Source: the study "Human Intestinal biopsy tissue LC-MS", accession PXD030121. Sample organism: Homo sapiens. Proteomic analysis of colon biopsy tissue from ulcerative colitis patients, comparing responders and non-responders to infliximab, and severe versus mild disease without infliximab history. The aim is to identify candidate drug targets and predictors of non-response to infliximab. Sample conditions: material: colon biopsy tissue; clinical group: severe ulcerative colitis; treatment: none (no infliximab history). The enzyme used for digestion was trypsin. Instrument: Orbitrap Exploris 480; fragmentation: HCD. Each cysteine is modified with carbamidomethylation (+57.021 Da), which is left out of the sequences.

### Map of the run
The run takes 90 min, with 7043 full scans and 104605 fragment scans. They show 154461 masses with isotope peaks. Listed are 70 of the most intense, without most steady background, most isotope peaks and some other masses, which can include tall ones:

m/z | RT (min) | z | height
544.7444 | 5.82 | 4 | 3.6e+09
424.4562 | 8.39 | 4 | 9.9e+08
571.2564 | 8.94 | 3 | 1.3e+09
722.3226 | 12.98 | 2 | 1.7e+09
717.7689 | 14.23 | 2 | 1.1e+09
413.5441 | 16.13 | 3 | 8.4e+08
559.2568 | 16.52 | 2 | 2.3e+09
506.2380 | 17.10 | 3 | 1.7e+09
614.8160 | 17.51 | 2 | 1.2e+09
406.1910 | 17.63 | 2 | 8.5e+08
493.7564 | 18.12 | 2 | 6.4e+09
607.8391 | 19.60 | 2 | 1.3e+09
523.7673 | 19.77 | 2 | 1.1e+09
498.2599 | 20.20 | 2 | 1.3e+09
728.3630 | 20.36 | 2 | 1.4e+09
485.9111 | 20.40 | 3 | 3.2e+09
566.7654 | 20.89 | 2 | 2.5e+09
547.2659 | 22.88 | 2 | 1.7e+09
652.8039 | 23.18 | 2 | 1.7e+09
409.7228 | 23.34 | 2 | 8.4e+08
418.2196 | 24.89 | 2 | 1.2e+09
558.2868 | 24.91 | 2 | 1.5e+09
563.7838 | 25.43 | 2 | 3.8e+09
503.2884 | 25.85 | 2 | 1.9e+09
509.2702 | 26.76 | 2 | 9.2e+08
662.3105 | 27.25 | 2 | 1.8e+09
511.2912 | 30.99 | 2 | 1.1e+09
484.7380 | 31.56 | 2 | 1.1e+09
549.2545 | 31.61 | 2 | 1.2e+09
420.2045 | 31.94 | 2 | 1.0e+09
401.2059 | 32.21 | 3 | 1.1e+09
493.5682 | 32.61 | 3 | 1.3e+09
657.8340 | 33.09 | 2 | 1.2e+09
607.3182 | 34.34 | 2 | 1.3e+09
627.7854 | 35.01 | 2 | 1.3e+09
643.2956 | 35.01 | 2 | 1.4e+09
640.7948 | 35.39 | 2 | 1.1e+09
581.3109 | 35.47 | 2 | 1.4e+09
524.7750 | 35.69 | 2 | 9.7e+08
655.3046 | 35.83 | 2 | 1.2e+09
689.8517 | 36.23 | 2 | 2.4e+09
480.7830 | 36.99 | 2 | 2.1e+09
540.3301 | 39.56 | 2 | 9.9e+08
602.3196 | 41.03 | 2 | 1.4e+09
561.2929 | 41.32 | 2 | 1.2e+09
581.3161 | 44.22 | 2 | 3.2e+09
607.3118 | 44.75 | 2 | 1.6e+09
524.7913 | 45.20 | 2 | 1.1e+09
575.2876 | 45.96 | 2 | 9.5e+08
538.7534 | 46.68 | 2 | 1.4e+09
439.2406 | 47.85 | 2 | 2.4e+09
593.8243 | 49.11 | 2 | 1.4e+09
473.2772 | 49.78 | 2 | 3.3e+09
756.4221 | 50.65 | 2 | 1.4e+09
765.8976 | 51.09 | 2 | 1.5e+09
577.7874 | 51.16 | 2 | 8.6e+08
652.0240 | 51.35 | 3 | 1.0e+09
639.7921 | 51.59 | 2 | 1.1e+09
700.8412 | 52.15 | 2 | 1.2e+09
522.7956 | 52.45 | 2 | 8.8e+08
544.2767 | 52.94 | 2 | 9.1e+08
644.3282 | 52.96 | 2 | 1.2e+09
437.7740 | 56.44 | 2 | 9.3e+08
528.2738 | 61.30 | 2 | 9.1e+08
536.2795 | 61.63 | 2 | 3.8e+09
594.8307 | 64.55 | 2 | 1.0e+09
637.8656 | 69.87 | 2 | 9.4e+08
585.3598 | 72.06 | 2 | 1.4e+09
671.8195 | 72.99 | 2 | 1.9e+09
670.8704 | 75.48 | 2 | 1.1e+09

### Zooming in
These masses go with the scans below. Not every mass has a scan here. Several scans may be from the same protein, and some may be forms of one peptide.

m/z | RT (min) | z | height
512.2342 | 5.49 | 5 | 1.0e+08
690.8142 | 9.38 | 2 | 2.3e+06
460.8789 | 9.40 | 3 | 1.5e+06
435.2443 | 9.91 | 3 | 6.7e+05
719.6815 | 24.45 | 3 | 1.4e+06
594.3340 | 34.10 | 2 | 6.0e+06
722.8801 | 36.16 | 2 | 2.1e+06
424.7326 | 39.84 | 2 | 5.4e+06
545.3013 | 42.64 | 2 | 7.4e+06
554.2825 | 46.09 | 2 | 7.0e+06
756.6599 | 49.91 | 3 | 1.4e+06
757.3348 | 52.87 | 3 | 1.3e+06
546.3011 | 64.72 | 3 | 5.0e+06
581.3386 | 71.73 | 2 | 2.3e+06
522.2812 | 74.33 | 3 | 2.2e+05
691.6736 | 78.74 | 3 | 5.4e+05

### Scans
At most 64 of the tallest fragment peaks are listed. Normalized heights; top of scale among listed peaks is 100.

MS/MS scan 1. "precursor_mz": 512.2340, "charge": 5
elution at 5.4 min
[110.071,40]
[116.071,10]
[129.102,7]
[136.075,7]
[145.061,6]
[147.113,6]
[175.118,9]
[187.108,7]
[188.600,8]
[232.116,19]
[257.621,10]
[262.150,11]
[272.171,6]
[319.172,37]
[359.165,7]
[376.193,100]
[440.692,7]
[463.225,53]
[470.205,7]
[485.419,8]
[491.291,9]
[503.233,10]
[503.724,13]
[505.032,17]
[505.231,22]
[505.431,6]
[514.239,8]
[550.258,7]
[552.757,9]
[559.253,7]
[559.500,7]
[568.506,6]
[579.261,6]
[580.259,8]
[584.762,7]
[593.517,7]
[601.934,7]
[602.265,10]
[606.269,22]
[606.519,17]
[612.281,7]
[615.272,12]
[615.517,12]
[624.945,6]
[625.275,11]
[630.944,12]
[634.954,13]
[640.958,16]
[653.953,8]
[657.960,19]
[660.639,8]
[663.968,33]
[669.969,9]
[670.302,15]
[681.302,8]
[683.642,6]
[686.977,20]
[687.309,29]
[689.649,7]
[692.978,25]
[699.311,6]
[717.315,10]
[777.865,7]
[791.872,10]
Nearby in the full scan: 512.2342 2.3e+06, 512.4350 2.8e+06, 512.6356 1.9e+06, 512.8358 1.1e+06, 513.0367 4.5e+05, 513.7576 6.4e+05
Candidate peptides:
  VSTHDQELGHLNNHHGGSSSSGGSR	0.90
Source protein: EMILIN-1 (EMILIN1, Q9Y6C2)
Interpreted peaks: 175.118 is y1; 262.150 is y2; 319.172 is y3; 376.193 is y4; 188.600 is y4++; 463.225 is y5; 232.116 is y5++; 550.258 is y6; 187.108 is b2; 552.757 is b10++; 791.872 is b14++; 640.958 is b18+++; 669.969 is b19+++; 359.165 is y4-NH3; 110.071 is imm(H); 670.302 is b19+++ 13C

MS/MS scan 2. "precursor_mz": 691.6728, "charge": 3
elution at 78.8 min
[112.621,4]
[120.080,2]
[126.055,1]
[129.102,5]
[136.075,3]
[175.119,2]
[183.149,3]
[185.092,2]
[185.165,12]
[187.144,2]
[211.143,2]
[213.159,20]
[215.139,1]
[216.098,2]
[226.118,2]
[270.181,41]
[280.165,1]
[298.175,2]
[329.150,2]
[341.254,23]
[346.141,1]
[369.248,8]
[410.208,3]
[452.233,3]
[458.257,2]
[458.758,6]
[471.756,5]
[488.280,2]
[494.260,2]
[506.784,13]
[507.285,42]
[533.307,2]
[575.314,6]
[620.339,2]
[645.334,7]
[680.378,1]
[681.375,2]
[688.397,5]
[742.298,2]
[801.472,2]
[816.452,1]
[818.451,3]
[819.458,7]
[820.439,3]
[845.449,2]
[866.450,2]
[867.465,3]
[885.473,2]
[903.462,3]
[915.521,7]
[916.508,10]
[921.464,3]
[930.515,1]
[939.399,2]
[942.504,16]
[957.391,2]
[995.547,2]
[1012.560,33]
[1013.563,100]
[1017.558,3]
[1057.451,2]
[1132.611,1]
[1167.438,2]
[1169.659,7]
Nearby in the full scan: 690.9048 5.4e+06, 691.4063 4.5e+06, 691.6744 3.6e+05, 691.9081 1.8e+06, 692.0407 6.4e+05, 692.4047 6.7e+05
Candidate peptides:
  SGAPGEQDSQVSEILSALER	0.90
Source protein: EMILIN-1 (EMILIN1, Q9Y6C2)
Interpreted peaks: 175.119 is y1; 488.280 is y4; 575.314 is y5; 688.397 is y6; 801.472 is y7; 930.515 is y8; 1017.558 is y9; 216.098 is b3; 742.298 is b8; 957.391 is b10

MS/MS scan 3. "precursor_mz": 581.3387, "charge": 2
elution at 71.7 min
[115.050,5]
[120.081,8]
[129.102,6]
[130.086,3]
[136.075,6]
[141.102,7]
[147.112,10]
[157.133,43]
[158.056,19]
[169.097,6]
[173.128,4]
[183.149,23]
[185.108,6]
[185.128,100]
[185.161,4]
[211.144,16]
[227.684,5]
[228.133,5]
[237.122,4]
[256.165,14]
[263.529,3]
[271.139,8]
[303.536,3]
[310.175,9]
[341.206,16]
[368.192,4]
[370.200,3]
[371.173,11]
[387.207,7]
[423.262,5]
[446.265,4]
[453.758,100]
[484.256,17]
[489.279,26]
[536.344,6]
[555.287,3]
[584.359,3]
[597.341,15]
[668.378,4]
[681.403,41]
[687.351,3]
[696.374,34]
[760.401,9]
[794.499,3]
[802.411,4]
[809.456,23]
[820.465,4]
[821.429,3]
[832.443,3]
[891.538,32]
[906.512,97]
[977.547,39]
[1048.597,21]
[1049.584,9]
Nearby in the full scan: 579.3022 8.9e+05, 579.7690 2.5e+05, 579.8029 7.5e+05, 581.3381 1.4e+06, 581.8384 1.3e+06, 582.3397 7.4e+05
Candidate peptides:
  LAAPICLLYK	0.99
Source protein: Polyunsaturated fatty acid 5-lipoxygenase (ALOX5, P09917)
Interpreted peaks: 147.112 is y1; 310.175 is y2; 423.262 is y3; 536.344 is y4; 696.374 is y5; 809.456 is y6; 906.512 is y7; 453.758 is y7++; 977.547 is y8; 489.279 is y8++; 1048.597 is y9; 185.128 is b2; 256.165 is b3; 129.102 is y1-H2O; 130.086 is y1-NH3; 157.133 is a2; 141.102 is internal AP-CO; 169.097 is internal AP; 183.149 is internal PI-CO; 211.144 is internal PI; 371.173 is internal PIC; 387.207 is internal ICL; 484.256 is internal PICL; 597.341 is internal PICLL; 760.401 is internal PICLLY; 136.075 is imm(Y)

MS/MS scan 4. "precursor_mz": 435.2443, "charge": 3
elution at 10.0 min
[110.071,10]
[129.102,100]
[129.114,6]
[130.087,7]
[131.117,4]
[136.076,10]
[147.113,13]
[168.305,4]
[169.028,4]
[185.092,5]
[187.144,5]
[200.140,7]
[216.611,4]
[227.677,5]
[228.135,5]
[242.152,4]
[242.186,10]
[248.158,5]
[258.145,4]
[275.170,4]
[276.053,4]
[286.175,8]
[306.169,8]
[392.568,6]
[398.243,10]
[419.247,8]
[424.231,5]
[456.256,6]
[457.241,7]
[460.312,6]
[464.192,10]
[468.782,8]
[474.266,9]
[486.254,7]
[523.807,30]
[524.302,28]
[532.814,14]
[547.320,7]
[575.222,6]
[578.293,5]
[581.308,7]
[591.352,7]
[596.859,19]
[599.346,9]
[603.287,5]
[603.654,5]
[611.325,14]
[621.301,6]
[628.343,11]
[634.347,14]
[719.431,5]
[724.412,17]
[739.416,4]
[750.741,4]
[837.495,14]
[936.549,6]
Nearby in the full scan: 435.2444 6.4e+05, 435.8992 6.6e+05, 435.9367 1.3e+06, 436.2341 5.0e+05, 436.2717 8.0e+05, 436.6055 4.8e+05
Candidate peptides:
  LKDELASTK(carb)QK	0.90
Source protein: B-cell receptor-associated protein 31 (BCAP31, P51572)
Interpreted peaks: 147.113 is y1; 275.170 is y2; 547.320 is y4; 634.347 is y5; 474.266 is y8++; 242.186 is b2; 486.254 is b4; 599.346 is b5; 129.102 is y1-H2O; 130.087 is y1-NH3; 258.145 is y2-NH3

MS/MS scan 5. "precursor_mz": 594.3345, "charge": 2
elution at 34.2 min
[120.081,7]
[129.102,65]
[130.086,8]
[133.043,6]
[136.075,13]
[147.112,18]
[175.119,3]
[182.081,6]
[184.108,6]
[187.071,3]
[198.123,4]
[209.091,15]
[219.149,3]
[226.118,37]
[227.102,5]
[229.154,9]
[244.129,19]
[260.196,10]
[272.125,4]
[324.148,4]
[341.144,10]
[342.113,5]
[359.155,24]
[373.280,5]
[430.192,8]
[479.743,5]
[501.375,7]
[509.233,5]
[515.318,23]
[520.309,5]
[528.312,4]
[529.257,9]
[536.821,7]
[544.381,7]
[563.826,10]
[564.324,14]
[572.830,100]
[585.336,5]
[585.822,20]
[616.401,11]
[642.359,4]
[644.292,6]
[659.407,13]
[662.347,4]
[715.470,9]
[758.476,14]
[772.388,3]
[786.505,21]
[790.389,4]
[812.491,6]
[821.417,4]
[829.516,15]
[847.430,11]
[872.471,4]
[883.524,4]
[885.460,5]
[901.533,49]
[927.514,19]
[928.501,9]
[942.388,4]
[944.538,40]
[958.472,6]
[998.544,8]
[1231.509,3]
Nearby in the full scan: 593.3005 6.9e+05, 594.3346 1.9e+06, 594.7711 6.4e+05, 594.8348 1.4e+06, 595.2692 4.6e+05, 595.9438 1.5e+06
Candidate peptides:
  DKDAVDK(carb)LLK	0.90
Source protein: Protein S100-P (S100P, P25815)
Interpreted peaks: 147.112 is y1; 260.196 is y2; 373.280 is y3; 544.381 is y4; 659.407 is y5; 758.476 is y6; 829.516 is y7; 944.538 is y8; 536.821 is y9++; 244.129 is b2; 359.155 is b3; 430.192 is b4; 529.257 is b5; 644.292 is b6; 129.102 is y1-H2O; 130.086 is y1-NH3; 812.491 is y7-NH3; 927.514 is y8-NH3; 528.312 is y9-NH3++; 226.118 is b2-H2O; 227.102 is b2-NH3; 341.144 is b3-H2O; 585.822 is precursor-NH3++

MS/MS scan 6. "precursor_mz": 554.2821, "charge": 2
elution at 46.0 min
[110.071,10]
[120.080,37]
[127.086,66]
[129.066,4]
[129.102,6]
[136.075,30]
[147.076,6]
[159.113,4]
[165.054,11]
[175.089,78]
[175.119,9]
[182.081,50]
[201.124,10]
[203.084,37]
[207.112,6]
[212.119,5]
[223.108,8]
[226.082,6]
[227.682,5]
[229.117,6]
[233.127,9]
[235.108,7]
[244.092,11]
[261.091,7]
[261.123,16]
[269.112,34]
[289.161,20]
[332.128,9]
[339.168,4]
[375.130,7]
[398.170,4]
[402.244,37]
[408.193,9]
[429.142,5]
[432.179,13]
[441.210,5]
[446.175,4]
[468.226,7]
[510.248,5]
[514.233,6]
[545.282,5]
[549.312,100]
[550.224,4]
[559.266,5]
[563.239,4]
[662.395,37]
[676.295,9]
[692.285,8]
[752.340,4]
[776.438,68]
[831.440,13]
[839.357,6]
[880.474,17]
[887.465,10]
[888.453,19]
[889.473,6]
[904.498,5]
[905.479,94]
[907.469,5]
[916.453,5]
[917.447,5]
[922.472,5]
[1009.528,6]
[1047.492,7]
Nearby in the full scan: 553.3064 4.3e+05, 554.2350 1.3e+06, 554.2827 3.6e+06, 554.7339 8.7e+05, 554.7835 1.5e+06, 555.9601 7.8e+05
Candidate peptides:
  AMENLFINR	0.99
Source protein: Polyunsaturated fatty acid 5-lipoxygenase (ALOX5, P09917)
Interpreted peaks: 175.119 is y1; 289.161 is y2; 402.244 is y3; 549.312 is y4; 662.395 is y5; 776.438 is y6; 905.479 is y7; 203.084 is b2; 332.128 is b3; 887.465 is y7-H2O; 888.453 is y7-NH3; 510.248 is y8-NH3++; 429.142 is b4-NH3; 175.089 is a2; 545.282 is precursor-H2O++; 226.082 is internal EN-H2O; 244.092 is internal EN; 261.091 is internal ME; 375.130 is internal MEN; 120.080 is imm(F)

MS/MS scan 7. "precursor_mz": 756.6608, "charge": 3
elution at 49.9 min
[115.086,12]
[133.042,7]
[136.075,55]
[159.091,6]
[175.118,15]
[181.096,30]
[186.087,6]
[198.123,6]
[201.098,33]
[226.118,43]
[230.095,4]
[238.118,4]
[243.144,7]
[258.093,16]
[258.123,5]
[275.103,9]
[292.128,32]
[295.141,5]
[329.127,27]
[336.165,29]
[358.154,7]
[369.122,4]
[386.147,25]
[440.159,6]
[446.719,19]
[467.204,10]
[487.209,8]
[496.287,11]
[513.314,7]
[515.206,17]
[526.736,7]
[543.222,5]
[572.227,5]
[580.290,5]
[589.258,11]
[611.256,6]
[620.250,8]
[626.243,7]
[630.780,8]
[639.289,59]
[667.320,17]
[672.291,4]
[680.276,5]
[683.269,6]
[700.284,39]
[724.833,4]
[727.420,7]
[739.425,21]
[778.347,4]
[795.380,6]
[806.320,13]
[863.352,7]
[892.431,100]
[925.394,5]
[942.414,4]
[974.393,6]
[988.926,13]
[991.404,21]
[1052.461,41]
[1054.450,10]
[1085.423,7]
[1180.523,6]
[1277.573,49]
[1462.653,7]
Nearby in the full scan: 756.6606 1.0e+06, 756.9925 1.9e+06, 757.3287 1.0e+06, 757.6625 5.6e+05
Candidate peptides: unknown

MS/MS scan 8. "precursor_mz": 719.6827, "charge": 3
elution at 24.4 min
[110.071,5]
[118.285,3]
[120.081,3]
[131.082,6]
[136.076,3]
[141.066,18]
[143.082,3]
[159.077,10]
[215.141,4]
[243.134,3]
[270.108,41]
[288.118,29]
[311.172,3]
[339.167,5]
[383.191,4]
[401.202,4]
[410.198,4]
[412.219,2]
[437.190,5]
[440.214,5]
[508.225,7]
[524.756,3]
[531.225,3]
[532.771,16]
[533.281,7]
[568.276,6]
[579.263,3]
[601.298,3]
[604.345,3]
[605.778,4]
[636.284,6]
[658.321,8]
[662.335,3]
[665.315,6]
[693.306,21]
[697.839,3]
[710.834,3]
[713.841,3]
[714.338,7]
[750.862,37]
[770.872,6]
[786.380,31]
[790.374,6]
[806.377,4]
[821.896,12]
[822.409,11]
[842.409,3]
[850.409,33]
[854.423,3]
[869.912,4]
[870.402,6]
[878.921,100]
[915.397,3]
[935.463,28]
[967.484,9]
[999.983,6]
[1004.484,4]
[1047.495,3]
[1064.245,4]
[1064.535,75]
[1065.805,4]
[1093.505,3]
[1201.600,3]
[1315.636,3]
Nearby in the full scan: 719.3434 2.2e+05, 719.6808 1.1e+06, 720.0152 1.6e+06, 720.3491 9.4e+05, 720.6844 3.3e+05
Candidate peptides:
  GTELGGAAGQGGHPP(ox)GYTSLASR	0.70
  none of these	0.30
Source protein: EMILIN-1 (EMILIN1, Q9Y6C2), if the peptide is right
Interpreted peaks: 967.484 is y9; 1064.535 is y10; 532.771 is y10++; 1201.600 is y11; 601.298 is y11++; 1315.636 is y13; 658.321 is y13++; 750.862 is y15++; 786.380 is y16++; 821.896 is y17++; 850.409 is y18++; 878.921 is y19++; 935.463 is y20++; 999.983 is y21++; 159.077 is b2; 288.118 is b3; 401.202 is b4; 714.338 is b9; 1093.505 is b13; 713.841 is y14-NH3++; 869.912 is y19-H2O++; 870.402 is y19-NH3++; 141.066 is b2-H2O; 270.108 is b3-H2O; 383.191 is b4-H2O; 440.214 is b5-H2O; 568.276 is b7-H2O; 131.082 is a2; 143.082 is internal AA; 243.134 is internal EL; 110.071 is imm(H); 136.076 is imm(Y)

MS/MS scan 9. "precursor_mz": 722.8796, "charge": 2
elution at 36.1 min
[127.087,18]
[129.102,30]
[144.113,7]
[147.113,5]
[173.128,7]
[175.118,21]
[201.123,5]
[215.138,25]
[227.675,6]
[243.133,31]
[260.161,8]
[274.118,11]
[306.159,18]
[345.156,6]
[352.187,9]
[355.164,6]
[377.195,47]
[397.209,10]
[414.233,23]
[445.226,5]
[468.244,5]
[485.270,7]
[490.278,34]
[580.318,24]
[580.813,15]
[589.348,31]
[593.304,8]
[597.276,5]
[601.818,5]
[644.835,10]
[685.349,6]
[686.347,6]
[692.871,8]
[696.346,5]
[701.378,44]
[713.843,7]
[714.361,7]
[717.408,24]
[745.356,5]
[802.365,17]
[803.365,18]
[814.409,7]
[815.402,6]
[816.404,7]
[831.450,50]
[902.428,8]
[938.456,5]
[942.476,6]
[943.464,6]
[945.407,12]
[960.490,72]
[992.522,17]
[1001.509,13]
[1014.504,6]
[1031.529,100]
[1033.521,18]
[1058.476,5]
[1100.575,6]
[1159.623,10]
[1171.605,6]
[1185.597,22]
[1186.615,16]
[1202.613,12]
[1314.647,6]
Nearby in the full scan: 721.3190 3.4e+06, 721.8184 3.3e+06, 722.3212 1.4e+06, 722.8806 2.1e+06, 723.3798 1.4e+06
Candidate peptides:
  LEK(carb)AENQVLAMR	0.75
  (carb)-LEKAENQVLAMR	0.15
These differ only in where the modification sits.
Source protein: B-cell receptor-associated protein 31 (BCAP31, P51572)
Interpreted peaks, taking the likeliest candidate: 175.118 is y1; 306.159 is y2; 377.195 is y3; 490.278 is y4; 589.348 is y5; 717.408 is y6; 831.450 is y7; 960.490 is y8; 1031.529 is y9; 601.818 is y10++; 243.133 is b2; 414.233 is b3; 485.270 is b4; 942.476 is y8-H2O; 943.464 is y8-NH3; 1014.504 is y9-NH3; 1185.597 is y10-NH3; 593.304 is y10-NH3++; 1314.647 is y11-NH3; 397.209 is b3-NH3; 468.244 is b4-NH3; 938.456 is b8-NH3; 215.138 is a2; 714.361 is precursor-NH3++

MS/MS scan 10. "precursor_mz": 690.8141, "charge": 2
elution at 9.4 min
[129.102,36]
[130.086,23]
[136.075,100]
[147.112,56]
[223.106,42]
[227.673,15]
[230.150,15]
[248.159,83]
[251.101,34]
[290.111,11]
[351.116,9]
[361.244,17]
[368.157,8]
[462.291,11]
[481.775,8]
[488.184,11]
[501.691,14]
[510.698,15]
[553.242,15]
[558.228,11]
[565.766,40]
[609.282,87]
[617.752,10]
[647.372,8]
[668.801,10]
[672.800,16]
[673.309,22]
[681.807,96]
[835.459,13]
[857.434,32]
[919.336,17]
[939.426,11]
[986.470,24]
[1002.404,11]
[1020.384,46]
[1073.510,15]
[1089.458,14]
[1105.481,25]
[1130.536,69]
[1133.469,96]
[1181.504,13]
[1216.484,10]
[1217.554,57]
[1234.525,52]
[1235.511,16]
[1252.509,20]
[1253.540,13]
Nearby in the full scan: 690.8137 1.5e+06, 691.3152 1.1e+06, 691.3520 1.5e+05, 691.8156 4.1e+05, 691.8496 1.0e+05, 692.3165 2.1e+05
Candidate peptides:
  YSGSEGSTQTLTK plus a sodium ion in place of a proton (+21.982 Da), site not determined	0.90
Source protein: Protein S100-P (S100P, P25815)
Interpreted peaks: 147.112 is y1; 248.159 is y2; 361.244 is y3; 462.291 is y4; 835.459 is y8; 986.470 is y9; 1073.510 is y10; 1130.536 is y11; 565.766 is y11++; 1217.554 is y12; 609.282 is y12++; 251.101 is b2; 919.336 is b9; 1020.384 is b10; 1133.469 is b11; 1234.525 is b12; 129.102 is y1-H2O; 130.086 is y1-NH3; 230.150 is y2-H2O; 290.111 is b3-H2O; 223.106 is a2; 681.807 is precursor-H2O++; 136.075 is imm(Y)

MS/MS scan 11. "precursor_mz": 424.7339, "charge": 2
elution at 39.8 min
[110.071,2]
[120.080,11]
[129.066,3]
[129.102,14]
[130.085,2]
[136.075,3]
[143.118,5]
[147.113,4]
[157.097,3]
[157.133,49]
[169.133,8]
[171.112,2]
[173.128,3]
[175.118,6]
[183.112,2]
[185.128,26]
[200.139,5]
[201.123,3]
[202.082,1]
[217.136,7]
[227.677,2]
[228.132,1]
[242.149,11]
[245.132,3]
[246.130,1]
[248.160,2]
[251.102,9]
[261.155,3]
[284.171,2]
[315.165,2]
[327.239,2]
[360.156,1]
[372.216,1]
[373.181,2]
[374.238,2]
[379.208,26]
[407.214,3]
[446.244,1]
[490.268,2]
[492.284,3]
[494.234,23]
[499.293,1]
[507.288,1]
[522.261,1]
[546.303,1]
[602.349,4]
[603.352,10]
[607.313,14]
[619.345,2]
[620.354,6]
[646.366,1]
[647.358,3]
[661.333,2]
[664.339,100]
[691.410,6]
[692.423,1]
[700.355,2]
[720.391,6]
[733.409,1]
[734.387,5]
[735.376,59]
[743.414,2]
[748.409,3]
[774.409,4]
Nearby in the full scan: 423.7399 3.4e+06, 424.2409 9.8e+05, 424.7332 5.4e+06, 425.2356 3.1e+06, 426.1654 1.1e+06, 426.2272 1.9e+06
Candidate peptides:
  LAGLDGFR	0.99
Source protein: EMILIN-1 (EMILIN1, Q9Y6C2)
Interpreted peaks: 175.118 is y1; 379.208 is y3; 494.234 is y4; 607.313 is y5; 664.339 is y6; 735.376 is y7; 185.128 is b2; 242.149 is b3; 157.133 is a2; 129.066 is internal AG; 143.118 is internal GL-CO; 171.112 is internal GL; 120.080 is imm(F)

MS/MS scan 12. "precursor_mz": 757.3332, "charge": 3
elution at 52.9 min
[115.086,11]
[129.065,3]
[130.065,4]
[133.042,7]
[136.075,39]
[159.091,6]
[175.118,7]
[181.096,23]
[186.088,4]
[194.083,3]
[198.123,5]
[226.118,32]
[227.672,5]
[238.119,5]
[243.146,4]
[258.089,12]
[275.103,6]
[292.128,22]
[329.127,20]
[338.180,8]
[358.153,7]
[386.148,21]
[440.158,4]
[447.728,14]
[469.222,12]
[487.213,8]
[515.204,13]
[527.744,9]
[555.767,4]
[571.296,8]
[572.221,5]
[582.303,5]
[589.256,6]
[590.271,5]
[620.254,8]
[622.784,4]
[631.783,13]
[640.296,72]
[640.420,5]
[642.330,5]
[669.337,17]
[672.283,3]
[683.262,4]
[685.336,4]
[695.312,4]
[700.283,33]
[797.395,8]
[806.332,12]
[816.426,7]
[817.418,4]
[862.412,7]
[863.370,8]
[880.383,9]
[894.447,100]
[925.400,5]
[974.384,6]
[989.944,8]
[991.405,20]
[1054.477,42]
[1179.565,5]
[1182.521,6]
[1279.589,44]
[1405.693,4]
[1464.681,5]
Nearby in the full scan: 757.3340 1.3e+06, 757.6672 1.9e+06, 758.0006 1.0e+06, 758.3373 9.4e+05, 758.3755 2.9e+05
Candidate peptides:
  YQPCAWGQPQCPQSIMYR	0.99
Source protein: EMILIN-1 (EMILIN1, Q9Y6C2)
Interpreted peaks: 175.118 is y1; 338.180 is y2; 469.222 is y3; 582.303 is y4; 669.337 is y5; 797.395 is y6; 894.447 is y7; 447.728 is y7++; 1054.477 is y8; 527.744 is y8++; 1279.589 is y10; 640.296 is y10++; 989.944 is y16++; 292.128 is b2; 620.254 is b5; 806.332 is b6; 991.405 is b8; 631.783 is y10-NH3++; 275.103 is b2-NH3; 974.384 is b8-NH3; 186.088 is internal GQ; 198.123 is internal QP-CO; 226.118 is internal QP; 258.089 is internal PC; 329.127 is internal PCA; 386.148 is internal QPC; 515.204 is internal PCAW; 700.283 is internal PCAWGQ; 133.042 is imm(C(cam)); 136.075 is imm(Y); 159.091 is imm(W)

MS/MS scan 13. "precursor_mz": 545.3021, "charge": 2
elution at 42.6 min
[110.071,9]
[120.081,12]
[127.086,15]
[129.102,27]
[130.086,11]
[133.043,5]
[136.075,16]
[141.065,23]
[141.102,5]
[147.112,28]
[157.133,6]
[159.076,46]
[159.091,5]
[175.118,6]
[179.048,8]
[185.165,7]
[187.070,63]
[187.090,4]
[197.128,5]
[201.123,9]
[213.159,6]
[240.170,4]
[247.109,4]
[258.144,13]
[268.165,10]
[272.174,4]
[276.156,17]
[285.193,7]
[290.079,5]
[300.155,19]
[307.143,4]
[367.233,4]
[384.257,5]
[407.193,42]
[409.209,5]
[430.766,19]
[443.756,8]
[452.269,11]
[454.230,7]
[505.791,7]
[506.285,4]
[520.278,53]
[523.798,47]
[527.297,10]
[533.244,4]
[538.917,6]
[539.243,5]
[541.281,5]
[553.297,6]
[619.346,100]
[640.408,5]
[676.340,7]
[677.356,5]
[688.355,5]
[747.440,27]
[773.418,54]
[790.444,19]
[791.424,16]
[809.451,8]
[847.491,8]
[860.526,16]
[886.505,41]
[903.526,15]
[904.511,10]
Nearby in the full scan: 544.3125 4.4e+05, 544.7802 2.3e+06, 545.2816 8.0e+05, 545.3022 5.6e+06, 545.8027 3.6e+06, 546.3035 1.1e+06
Candidate peptides:
  GELK(carb)VLMEK	0.90
Source protein: Protein S100-P (S100P, P25815)
Interpreted peaks: 147.112 is y1; 276.156 is y2; 407.193 is y3; 520.278 is y4; 619.346 is y5; 790.444 is y6; 903.526 is y7; 452.269 is y7++; 187.070 is b2; 300.155 is b3; 129.102 is y1-H2O; 130.086 is y1-NH3; 258.144 is y2-H2O; 773.418 is y6-NH3; 886.505 is y7-NH3; 443.756 is y7-NH3++; 454.230 is b4-NH3; 553.297 is b5-NH3; 159.076 is a2; 185.165 is internal VL-CO; 213.159 is internal VL; 285.193 is internal LK(carb); 384.257 is internal LK(carb)V

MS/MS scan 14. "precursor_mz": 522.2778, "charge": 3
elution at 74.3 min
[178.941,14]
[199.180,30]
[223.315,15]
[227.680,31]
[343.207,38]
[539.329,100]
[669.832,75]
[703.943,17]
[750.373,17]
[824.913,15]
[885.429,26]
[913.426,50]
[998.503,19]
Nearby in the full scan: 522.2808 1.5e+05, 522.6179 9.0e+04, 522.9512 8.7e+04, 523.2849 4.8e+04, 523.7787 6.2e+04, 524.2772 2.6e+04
Candidate peptides:
  LLDAVDTYIPVPAR with a sodium ion in place of a proton (+21.982 Da); the site is not settled	0.40
  none of these	0.60
Source protein: Elongation factor Tu, mitochondrial (TUFM, P49411), if the peptide is right
Interpreted peaks: 343.207 is y3; 539.329 is y5; 669.832 is y12++; 750.373 is b7; 913.426 is b8; 199.180 is a2; 885.429 is a8

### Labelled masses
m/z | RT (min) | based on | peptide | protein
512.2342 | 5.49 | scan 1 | VSTHDQELGHLNNHHGGSSSSGGSR | EMILIN1
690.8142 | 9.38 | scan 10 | YSGSEGSTQTLTK with a sodium ion in place of a proton (+21.982 Da); the site is not settled | S100P
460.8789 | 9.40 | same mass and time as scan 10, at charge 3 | YSGSEGSTQTLTK plus a sodium ion in place of a proton (+21.982 Da), site not determined | S100P
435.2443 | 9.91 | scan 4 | LKDELASTK(carb)QK | BCAP31
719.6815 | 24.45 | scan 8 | GTELGGAAGQGGHPP(ox)GYTSLASR (uncertain) | EMILIN1, if the peptide is right
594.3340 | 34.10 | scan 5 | DKDAVDK(carb)LLK | S100P
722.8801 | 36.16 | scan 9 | LEK(carb)AENQVLAMR (site uncertain) | BCAP31
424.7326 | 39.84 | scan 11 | LAGLDGFR | EMILIN1
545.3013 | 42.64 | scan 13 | GELK(carb)VLMEK | S100P
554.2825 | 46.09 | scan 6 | AMENLFINR | ALOX5
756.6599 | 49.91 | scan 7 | not assigned | -
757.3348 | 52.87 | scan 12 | YQPCAWGQPQCPQSIMYR | EMILIN1
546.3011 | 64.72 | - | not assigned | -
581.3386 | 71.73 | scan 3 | LAAPICLLYK | ALOX5
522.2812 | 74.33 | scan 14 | LLDAVDTYIPVPAR and a sodium ion in place of a proton (+21.982 Da), position not fixed by the fragments (only a guess) | TUFM, if the peptide is right
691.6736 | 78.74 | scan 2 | SGAPGEQDSQVSEILSALER | EMILIN1

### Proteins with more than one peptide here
- Scans 1, 2, 11 and 12: 4 peptides of EMILIN-1 (EMILIN1, Q9Y6C2). These scans cover residues 82-99, 251-275, 306-313 and 483-502 of its 1016 residues. Scan 8 may belong here too.
- Scans 3 and 6: 2 peptides of Polyunsaturated fatty acid 5-lipoxygenase (ALOX5, P09917). These scans cover residues 185-193 and 306-315 of its 674 residues.
- Scans 4 and 9: 2 peptides of B-cell receptor-associated protein 31 (BCAP31, P51572). These scans cover residues 191-213 of its 246 residues.
- Scans 5, 10 and 13: 3 peptides of Protein S100-P (S100P, P25815). These scans cover residues 18-39 and 50-59 of its 95 residues.